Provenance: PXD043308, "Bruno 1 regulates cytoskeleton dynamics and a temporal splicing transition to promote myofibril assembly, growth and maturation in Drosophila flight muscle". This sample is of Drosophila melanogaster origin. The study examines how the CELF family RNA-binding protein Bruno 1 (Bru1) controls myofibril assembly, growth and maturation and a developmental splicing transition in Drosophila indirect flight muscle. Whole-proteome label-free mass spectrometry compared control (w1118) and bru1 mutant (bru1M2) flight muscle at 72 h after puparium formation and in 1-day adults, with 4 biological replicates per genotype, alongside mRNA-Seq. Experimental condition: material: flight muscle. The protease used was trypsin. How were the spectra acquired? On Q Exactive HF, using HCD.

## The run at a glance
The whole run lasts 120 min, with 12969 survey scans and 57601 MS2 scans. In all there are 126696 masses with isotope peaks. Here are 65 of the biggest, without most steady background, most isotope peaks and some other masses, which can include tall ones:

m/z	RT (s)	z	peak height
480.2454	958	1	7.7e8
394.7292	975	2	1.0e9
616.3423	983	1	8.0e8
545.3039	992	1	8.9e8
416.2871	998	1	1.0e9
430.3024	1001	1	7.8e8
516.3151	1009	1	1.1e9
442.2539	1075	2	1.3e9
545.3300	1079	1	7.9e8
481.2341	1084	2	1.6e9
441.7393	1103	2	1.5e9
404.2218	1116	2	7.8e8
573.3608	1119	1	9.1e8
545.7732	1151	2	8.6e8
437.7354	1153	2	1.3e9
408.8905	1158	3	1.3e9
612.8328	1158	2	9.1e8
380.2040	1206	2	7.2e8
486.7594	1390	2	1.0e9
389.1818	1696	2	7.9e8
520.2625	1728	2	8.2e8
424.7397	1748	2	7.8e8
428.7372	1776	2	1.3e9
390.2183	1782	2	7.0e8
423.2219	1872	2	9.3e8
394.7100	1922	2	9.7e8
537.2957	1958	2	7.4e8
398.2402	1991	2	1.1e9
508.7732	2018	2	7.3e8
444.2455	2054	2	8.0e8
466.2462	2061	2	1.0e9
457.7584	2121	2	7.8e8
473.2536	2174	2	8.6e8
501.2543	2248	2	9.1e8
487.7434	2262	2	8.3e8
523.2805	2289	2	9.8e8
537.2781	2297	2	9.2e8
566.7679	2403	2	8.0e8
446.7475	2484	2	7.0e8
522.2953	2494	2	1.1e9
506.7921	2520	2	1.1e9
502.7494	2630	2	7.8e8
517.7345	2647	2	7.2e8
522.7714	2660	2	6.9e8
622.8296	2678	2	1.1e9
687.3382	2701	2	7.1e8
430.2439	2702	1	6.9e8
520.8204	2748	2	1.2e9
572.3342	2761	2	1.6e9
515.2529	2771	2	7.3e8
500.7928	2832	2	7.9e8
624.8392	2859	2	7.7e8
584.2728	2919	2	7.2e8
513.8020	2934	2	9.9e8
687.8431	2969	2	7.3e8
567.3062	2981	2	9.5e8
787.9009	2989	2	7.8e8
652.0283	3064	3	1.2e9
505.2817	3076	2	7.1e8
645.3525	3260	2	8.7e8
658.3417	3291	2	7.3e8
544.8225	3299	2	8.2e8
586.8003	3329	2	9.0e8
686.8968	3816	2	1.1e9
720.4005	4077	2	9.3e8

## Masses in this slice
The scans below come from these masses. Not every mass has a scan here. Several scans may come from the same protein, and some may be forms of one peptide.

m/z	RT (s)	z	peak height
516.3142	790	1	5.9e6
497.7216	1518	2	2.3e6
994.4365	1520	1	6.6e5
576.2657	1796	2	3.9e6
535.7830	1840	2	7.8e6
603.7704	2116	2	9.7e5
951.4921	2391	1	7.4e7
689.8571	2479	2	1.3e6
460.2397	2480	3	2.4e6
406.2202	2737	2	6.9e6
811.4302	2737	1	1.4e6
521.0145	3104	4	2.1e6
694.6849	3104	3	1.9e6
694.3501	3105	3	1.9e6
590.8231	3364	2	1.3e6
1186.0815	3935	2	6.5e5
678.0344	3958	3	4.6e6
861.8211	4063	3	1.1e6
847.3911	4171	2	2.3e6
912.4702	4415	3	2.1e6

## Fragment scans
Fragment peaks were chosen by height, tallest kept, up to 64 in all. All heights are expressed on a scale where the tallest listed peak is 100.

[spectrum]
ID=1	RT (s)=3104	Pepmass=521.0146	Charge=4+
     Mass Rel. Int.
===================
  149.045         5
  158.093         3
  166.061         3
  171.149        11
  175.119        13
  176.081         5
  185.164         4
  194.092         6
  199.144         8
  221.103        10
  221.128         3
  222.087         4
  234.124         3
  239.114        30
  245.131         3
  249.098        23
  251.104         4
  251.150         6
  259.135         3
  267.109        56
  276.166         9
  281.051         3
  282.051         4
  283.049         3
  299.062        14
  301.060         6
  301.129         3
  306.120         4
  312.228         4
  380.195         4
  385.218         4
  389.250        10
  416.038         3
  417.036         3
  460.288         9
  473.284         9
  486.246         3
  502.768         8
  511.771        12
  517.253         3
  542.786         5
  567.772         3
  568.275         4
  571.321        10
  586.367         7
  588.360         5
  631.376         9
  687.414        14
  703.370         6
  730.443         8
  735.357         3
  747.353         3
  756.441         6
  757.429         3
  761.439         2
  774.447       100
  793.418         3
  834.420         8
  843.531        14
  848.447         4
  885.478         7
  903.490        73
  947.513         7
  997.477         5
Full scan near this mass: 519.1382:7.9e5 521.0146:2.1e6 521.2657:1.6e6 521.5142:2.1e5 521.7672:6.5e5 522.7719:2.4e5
Shortlist:
1. LHEHAFLVHYMDQAITR (prob. 0.99)
Interpreted peaks: 175.119 is y1, 276.166 is y2, 389.250 is y3, 460.288 is y4, 703.370 is y6, 834.420 is y7, 997.477 is y8, 567.772 is y9^2+, 251.150 is b2, 380.195 is b3, 517.253 is b4, 735.357 is b6, 848.447 is b7, 947.513 is b8, 542.786 is b9^2+, 747.353 is b12^2+, 158.093 is y1-NH3, 571.321 is y5-NH3, 568.275 is y9^2+ isotope
Another precursor seems to contribute: VVLVVNIASK, 2+, precursor 521.34. Ions: 199.144 is b2, 312.228 is b3, 631.376 is y6, 730.443 is y7, 843.531 is y8

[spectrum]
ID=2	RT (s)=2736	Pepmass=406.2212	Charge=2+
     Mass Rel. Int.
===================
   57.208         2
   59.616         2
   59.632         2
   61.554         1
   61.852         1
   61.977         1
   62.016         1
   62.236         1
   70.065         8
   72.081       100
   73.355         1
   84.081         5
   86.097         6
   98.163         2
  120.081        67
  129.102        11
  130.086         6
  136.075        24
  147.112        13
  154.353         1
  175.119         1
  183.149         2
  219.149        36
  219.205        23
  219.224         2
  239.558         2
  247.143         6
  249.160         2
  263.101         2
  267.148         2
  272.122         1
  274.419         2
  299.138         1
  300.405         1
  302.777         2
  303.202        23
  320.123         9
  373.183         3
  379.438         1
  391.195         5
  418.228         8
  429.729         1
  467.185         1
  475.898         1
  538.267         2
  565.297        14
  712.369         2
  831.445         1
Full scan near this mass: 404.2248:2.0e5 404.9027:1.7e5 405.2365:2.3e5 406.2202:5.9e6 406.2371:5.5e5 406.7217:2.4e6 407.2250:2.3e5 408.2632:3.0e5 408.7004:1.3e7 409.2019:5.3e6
Shortlist:
1. VFFDGVK (prob. 0.99)
Interpreted peaks: 147.112 is y1, 303.202 is y3, 418.228 is y4, 565.297 is y5, 712.369 is y6, 247.143 is b2, 129.102 is y1-H2O, 130.086 is y1-NH3, 219.149 is a2, 263.101 is FD internal, 272.122 is DGV internal, 320.123 is FDG internal, 72.081 is imm. V, 84.081 is imm. K-NH3, 120.081 is imm. F

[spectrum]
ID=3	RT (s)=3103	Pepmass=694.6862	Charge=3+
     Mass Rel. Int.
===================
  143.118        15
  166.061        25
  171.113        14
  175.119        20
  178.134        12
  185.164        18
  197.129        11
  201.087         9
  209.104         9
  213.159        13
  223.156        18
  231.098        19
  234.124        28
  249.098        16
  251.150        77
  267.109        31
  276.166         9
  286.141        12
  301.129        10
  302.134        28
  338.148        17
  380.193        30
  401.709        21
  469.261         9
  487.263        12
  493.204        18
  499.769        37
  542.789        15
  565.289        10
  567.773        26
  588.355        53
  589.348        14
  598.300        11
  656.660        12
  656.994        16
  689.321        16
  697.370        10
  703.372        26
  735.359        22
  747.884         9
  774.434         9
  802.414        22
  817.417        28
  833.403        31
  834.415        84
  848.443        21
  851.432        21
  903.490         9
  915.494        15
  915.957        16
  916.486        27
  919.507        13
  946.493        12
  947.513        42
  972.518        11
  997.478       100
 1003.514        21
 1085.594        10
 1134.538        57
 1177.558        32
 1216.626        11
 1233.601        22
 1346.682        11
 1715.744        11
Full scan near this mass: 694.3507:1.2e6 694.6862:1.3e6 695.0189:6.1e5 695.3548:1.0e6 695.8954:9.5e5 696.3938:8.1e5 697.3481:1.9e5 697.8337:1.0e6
Shortlist:
1. LHEHAFLVHYMDQAITR picked at isotope +1 (prob. 0.99)
Interpreted peaks: 175.119 is y1, 276.166 is y2, 703.372 is y6, 834.415 is y7, 997.478 is y8, 1134.538 is y9, 567.773 is y9^2+, 1233.601 is y10, 1346.682 is y11, 851.432 is y14^2+, 915.957 is y15^2+, 656.660 is y16^3+, 251.150 is b2, 380.193 is b3, 735.359 is b6, 848.443 is b7, 947.513 is b8, 542.789 is b9^2+, 223.156 is a2, 185.164 is LV-CO internal, 209.104 is HA internal, 213.159 is LV internal, 249.098 is HE-H2O internal, 267.109 is HE internal, 301.129 is HY internal, 338.148 is EHA internal, 656.994 is y16^3+ isotope

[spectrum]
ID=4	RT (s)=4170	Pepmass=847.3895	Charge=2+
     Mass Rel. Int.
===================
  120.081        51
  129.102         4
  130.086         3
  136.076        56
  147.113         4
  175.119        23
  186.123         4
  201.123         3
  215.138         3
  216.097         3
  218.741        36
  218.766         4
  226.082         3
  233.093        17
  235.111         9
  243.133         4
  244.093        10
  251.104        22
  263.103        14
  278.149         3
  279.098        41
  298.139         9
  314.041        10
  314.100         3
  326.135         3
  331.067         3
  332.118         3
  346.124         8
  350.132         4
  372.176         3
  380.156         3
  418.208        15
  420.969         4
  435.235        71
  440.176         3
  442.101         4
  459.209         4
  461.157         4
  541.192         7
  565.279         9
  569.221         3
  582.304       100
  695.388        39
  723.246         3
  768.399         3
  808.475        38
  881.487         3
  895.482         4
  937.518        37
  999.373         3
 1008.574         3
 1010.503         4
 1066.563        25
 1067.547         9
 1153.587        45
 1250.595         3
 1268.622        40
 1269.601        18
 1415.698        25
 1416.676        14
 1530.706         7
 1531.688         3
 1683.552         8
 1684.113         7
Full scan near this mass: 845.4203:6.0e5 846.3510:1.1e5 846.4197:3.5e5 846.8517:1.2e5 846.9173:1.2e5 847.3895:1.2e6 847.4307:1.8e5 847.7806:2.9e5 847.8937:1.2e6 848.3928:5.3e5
Shortlist:
1. YDFDSEELIFPYR (prob. 0.99)
Interpreted peaks: 175.119 is y1, 435.235 is y3, 582.304 is y4, 695.388 is y5, 808.475 is y6, 937.518 is y7, 1066.563 is y8, 1153.587 is y9, 1268.622 is y10, 1415.698 is y11, 1530.706 is y12, 279.098 is b2, 541.192 is b4, 418.208 is y3-NH3, 565.279 is y4-NH3, 1250.595 is y10-H2O, 251.104 is a2, 215.138 is EL-CO internal, 243.133 is EL internal, 263.103 is DF internal, 346.124 is SEE internal, 350.132 is FDS internal, 372.176 is EEL internal, 459.209 is SEEL internal, 120.081 is imm. F, 136.076 is imm. Y

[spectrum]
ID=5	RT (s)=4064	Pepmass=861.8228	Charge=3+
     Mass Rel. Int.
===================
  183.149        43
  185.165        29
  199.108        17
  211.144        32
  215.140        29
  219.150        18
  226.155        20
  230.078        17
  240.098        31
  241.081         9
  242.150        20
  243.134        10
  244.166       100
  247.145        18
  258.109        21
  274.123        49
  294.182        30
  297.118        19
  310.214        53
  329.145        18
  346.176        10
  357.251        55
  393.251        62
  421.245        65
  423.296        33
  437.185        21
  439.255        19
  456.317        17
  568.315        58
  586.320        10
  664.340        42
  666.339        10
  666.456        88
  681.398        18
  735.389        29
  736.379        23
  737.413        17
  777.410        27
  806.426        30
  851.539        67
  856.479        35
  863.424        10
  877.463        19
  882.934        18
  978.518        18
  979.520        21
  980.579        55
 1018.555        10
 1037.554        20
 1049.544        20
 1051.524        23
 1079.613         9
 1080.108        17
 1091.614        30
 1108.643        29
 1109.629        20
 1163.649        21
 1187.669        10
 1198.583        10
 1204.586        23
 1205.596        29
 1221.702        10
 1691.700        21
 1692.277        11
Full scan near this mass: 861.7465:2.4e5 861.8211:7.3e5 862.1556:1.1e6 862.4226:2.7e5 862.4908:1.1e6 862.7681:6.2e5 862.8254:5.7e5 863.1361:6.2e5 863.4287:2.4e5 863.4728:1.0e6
Shortlist:
1. EPLVFLKPTSSYLQEGQPIVLPK (prob. 0.90)
Interpreted peaks: 244.166 is y2, 357.251 is y3, 456.317 is y4, 666.456 is y6, 851.539 is y8, 980.579 is y9, 1108.643 is y10, 1221.702 is y11, 439.255 is b4, 586.320 is b5, 226.155 is y2-H2O, 1091.614 is y10-NH3, 421.245 is b4-H2O, 568.315 is b5-H2O, 681.398 is b6-H2O, 199.108 is a2, 310.214 is PLV internal, 423.296 is PIVL internal

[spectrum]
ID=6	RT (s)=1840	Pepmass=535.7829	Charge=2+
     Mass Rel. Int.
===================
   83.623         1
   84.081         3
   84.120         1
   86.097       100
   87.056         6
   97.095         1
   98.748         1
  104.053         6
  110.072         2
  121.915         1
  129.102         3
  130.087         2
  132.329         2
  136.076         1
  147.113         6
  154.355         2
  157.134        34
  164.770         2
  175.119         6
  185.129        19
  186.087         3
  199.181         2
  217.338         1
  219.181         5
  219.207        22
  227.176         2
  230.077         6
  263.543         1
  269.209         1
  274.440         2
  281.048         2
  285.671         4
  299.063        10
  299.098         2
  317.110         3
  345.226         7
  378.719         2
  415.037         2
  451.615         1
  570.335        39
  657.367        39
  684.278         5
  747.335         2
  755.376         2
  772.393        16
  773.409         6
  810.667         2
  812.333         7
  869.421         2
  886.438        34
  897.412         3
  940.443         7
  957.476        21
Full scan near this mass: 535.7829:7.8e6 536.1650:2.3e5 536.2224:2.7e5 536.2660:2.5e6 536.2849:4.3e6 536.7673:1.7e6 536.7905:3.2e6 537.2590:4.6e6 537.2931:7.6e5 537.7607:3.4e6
Shortlist:
1. IANDSPQGIR (prob. 0.99)
Interpreted peaks: 175.119 is y1, 345.226 is y3, 570.335 is y5, 285.671 is y5^2+, 657.367 is y6, 772.393 is y7, 886.438 is y8, 957.476 is y9, 185.129 is b2, 755.376 is y7-NH3, 940.443 is y9-NH3, 157.134 is a2, 186.087 is AN internal, 230.077 is ND internal, 299.098 is NDS-H2O internal, 317.110 is NDS internal, 86.097 is imm. L/I, 87.056 is imm. N

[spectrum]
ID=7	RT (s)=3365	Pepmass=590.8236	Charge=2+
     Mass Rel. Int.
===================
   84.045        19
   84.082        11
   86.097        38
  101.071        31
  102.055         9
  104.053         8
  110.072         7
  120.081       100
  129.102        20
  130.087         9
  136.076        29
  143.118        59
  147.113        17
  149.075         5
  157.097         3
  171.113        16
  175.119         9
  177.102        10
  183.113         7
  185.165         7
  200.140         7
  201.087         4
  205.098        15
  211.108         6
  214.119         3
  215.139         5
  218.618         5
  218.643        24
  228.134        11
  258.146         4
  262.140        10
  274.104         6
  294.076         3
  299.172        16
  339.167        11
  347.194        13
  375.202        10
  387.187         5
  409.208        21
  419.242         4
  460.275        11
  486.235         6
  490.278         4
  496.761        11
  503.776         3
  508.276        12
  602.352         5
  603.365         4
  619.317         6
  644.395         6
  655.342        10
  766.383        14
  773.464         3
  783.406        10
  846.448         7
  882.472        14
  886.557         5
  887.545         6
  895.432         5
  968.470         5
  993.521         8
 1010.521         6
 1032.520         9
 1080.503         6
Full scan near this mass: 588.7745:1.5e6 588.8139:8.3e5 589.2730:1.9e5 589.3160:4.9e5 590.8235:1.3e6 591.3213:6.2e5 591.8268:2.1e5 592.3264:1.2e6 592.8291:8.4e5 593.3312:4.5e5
Shortlist:
1. AVQVQFVFDK (prob. 0.99)
Interpreted peaks: 147.113 is y1, 262.140 is y2, 409.208 is y3, 508.276 is y4, 655.342 is y5, 783.406 is y6, 882.472 is y7, 171.113 is b2, 299.172 is b3, 129.102 is y1-H2O, 130.087 is y1-NH3, 766.383 is y6-NH3, 496.761 is y8-H2O^2+, 143.118 is a2, 200.140 is VQ-CO internal, 228.134 is VQ internal, 375.202 is VQF internal, 84.045 is imm. Q-NH3, 84.082 is imm. K-NH3, 101.071 is imm. Q, 120.081 is imm. F
Another precursor seems to contribute: VGGAEFEALMR, 2+, precursor 590.30. Ions: 157.097 is b2, 175.119 is y1, 214.119 is b3, 419.242 is y3, 490.278 is y4, 895.432 is y7

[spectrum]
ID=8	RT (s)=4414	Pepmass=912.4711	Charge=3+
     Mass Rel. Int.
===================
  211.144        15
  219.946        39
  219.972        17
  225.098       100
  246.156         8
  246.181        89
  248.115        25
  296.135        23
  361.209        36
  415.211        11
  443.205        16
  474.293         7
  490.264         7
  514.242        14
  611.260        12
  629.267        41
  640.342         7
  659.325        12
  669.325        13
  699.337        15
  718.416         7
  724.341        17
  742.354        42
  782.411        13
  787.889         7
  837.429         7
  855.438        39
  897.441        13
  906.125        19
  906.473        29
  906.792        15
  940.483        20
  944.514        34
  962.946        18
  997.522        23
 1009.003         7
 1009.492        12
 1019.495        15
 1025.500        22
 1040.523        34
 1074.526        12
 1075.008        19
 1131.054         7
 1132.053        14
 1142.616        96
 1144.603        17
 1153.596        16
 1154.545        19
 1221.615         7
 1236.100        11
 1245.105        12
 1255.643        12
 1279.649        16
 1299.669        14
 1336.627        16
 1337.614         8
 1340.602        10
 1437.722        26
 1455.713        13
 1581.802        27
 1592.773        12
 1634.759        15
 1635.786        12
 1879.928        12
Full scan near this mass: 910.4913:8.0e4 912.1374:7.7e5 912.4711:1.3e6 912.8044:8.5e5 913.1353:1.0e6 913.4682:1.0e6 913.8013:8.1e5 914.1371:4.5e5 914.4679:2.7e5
Shortlist:
1. HSAFADILGQLGSGTHPTPEMLIDVK picked at isotope +1 (prob. 0.99)
Interpreted peaks: 246.181 is y2, 361.209 is y3, 474.293 is y4, 718.416 is y6, 944.514 is y8, 1142.616 is y10, 1279.649 is y11, 640.342 is y11^2+, 1437.722 is y13, 1581.802 is y15, 1879.928 is y18, 940.483 is y18^2+, 1255.643 is y24^2+, 225.098 is b2, 296.135 is b3, 443.205 is b4, 514.242 is b5, 629.267 is b6, 742.354 is b7, 855.438 is b8, 1040.523 is b10, 1153.596 is b11, 1455.713 is b15, 1592.773 is b16, 1009.003 is b20^2+, 1074.526 is b21^2+, 1131.054 is b22^2+, 1245.105 is b24^2+, 611.260 is b6-H2O, 724.341 is b7-H2O, 837.429 is b8-H2O, 669.325 is b14-NH3^2+, 787.889 is b16-H2O^2+, 1236.100 is b24-H2O^2+, 415.211 is a4, 906.125 is precursor-H2O^3+, 906.473 is precursor-NH3^3+, 699.337 is PEMLID internal

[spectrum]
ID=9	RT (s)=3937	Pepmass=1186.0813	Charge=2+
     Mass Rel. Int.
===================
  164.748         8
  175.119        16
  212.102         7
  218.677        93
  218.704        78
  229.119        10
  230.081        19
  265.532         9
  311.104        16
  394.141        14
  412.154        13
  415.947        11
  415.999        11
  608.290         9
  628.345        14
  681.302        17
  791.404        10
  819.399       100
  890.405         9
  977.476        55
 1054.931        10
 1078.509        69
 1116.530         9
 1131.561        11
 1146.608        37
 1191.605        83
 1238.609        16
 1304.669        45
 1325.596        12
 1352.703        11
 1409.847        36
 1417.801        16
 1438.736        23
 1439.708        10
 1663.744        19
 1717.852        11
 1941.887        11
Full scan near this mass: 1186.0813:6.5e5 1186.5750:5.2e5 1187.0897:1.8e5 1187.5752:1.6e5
Shortlist:
1. YM(+15.99)TLEANDLILTGTPNGADAFK (prob. 0.90)
Interpreted peaks: 819.399 is y8, 977.476 is y10, 1078.509 is y11, 1191.605 is y12, 1304.669 is y13, 1717.852 is y17, 311.104 is b2, 412.154 is b3, 394.141 is b3-H2O, 212.102 is PN internal, 229.119 is DL internal

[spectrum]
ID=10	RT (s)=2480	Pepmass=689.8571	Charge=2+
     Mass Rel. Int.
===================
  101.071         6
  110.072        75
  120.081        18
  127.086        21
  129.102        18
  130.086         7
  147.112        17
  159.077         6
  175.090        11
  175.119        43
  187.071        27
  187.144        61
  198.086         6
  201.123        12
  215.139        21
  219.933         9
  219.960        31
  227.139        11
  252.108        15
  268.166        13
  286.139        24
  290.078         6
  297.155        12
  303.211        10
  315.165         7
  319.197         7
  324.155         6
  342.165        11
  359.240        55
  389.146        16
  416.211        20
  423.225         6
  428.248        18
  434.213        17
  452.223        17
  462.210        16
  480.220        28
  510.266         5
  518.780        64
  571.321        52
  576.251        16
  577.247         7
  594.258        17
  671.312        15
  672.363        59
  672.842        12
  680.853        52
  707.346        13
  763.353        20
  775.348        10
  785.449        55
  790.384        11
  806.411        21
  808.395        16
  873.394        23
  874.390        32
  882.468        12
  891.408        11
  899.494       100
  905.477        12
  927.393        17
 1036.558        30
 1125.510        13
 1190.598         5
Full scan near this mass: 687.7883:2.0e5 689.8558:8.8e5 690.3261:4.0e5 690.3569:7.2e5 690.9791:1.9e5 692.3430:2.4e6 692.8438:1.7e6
Shortlist:
1. EGGVHNLTPDALR (prob. 0.99)
Interpreted peaks: 175.119 is y1, 359.240 is y3, 571.321 is y5, 672.363 is y6, 785.449 is y7, 899.494 is y8, 1036.558 is y9, 518.780 is y9^2+, 187.071 is b2, 480.220 is b5, 594.258 is b6, 707.346 is b7, 808.395 is b8, 882.468 is y8-NH3, 510.266 is y9-NH3^2+, 462.210 is b5-H2O, 576.251 is b6-H2O, 790.384 is b8-H2O, 159.077 is a2, 452.223 is a5, 680.853 is precursor-H2O^2+, 187.144 is LT-CO internal, 215.139 is LT internal, 252.108 is HN internal, 110.072 is imm. H

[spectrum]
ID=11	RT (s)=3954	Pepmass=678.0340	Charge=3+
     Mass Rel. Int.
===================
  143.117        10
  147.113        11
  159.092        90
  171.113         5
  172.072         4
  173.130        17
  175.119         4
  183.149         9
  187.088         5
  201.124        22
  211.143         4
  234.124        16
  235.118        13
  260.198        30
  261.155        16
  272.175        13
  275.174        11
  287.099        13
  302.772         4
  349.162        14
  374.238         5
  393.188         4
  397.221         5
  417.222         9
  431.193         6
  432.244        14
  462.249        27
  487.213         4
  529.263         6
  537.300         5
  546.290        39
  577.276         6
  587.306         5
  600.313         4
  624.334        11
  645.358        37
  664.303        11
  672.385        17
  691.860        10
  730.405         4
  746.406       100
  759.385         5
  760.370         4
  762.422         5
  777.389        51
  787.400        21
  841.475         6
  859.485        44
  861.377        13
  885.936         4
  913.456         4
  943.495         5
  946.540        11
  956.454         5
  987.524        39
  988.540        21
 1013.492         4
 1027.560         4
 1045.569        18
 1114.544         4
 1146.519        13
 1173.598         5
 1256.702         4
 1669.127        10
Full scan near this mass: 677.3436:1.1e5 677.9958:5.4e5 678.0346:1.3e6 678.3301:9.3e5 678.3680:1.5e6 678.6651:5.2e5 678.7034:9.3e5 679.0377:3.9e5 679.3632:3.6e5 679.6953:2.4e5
Shortlist:
1. VTDPHNLPLWLTVNGDLK (prob. 0.99)
Interpreted peaks: 147.113 is y1, 260.198 is y2, 432.244 is y4, 546.290 is y5, 645.358 is y6, 746.406 is y7, 859.485 is y8, 1045.569 is y9, 201.124 is b2, 664.303 is b6, 777.389 is b7, 987.524 is b9, 1173.598 is b10, 587.306 is b10^2+, 943.495 is b17^2+, 529.263 is y5-NH3, 841.475 is y8-H2O, 1027.560 is y9-H2O, 759.385 is b7-H2O, 760.370 is b7-NH3, 173.130 is a2, 172.072 is NG internal, 183.149 is LP-CO internal, 211.143 is LP internal, 235.118 is PH internal, 287.099 is NGD internal, 349.162 is PHN internal, 397.221 is PLW internal, 462.249 is PHNL internal, 672.385 is PHNLPL internal, 159.092 is imm. W

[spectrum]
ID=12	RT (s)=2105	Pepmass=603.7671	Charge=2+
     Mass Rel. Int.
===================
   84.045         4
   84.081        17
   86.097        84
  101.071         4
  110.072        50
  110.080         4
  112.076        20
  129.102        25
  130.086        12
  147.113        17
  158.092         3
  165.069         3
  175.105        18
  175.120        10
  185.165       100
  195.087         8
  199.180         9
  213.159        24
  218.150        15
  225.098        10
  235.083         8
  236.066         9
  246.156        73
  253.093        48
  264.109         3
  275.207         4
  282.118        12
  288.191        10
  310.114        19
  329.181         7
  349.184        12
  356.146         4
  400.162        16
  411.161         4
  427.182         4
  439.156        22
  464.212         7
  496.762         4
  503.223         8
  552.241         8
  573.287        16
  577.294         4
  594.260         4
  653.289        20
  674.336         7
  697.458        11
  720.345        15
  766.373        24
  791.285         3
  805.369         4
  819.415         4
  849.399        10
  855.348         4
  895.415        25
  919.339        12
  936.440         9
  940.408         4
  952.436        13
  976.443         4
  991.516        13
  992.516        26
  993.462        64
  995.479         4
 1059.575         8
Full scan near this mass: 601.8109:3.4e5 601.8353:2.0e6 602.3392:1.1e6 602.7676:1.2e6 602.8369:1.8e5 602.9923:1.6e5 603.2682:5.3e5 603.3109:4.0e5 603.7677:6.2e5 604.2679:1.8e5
Shortlist: unknown

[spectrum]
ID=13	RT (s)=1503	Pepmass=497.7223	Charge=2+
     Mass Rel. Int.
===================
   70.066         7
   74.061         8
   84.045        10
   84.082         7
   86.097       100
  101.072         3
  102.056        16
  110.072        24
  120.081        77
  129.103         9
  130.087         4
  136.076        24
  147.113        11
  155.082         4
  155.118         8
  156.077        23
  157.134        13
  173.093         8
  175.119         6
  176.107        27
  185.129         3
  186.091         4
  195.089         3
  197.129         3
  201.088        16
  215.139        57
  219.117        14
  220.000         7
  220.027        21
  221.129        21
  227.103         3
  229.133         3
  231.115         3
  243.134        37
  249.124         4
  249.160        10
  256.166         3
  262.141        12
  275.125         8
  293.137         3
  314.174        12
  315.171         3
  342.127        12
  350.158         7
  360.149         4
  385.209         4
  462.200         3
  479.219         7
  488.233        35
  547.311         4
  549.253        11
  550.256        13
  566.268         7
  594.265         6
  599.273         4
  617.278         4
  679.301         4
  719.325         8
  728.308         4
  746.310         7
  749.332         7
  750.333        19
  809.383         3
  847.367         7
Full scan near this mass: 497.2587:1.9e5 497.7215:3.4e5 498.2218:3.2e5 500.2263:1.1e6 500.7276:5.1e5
Shortlist:
1. FTEEPEDK (prob. 0.99)
Interpreted peaks: 147.113 is y1, 262.141 is y2, 488.233 is y4, 617.278 is y5, 746.310 is y6, 847.367 is y7, 249.124 is b2, 129.103 is y1-H2O, 130.087 is y1-NH3, 599.273 is y5-H2O, 728.308 is y6-H2O, 231.115 is b2-H2O, 360.149 is b3-H2O, 221.129 is a2, 342.127 is PED internal, 70.066 is imm. P, 74.061 is imm. T, 84.045 is imm. E-H2O, 84.082 is imm. K-NH3, 102.056 is imm. E, 120.081 is imm. F

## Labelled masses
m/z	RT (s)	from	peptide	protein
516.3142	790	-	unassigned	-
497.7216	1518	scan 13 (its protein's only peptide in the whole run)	FTEEPEDK	Msp300 (rests on one peptide)
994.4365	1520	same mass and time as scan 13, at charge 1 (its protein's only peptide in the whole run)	FTEEPEDK	Msp300 (rests on one peptide)
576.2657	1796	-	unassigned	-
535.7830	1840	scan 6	IANDSPQGIR	anon-66Db
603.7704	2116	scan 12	unassigned	-
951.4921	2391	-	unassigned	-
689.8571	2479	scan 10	EGGVHNLTPDALR	anon-66Db
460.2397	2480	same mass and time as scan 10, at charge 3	EGGVHNLTPDALR	anon-66Db
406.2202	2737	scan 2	VFFDGVK	anon-66Db
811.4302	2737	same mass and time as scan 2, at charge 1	VFFDGVK	anon-66Db
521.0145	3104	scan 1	LHEHAFLVHYMDQAITR	anon-66Db
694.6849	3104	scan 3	LHEHAFLVHYMDQAITR picked at isotope +1	anon-66Db
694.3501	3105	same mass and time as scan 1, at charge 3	LHEHAFLVHYMDQAITR	anon-66Db
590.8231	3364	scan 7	AVQVQFVFDK	alpha-Est7
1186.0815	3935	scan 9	YM(+15.99)TLEANDLILTGTPNGADAFK	oxaloacetate tautomerase (Q1EC44)
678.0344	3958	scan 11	VTDPHNLPLWLTVNGDLK	oxaloacetate tautomerase (Q1EC44)
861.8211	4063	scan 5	EPLVFLKPTSSYLQEGQPIVLPK	oxaloacetate tautomerase (Q1EC44)
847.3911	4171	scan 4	YDFDSEELIFPYR	alpha-Est7
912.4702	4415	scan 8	HSAFADILGQLGSGTHPTPEMLIDVK picked at isotope +1	anon-66Db

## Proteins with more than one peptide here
- Scans 1, 2, 3, 6, 8 and 10: 5 peptides of ANON-66Db protein (anon-66Db, P91617). These scans cover residues 158-164, 179-188, 281-306 and 343-372 of its 436 residues.
- Scans 4 and 7: 2 peptides of Carboxylic ester hydrolase (alpha-Est7, Q9VIB5). These scans cover residues 95-104 and 447-459 of its 572 residues.
- Scans 5, 9 and 11: 3 peptides of oxaloacetate tautomerase (Q1EC44). These scans cover residues 55-77, 154-171 and 193-214 of its 236 residues.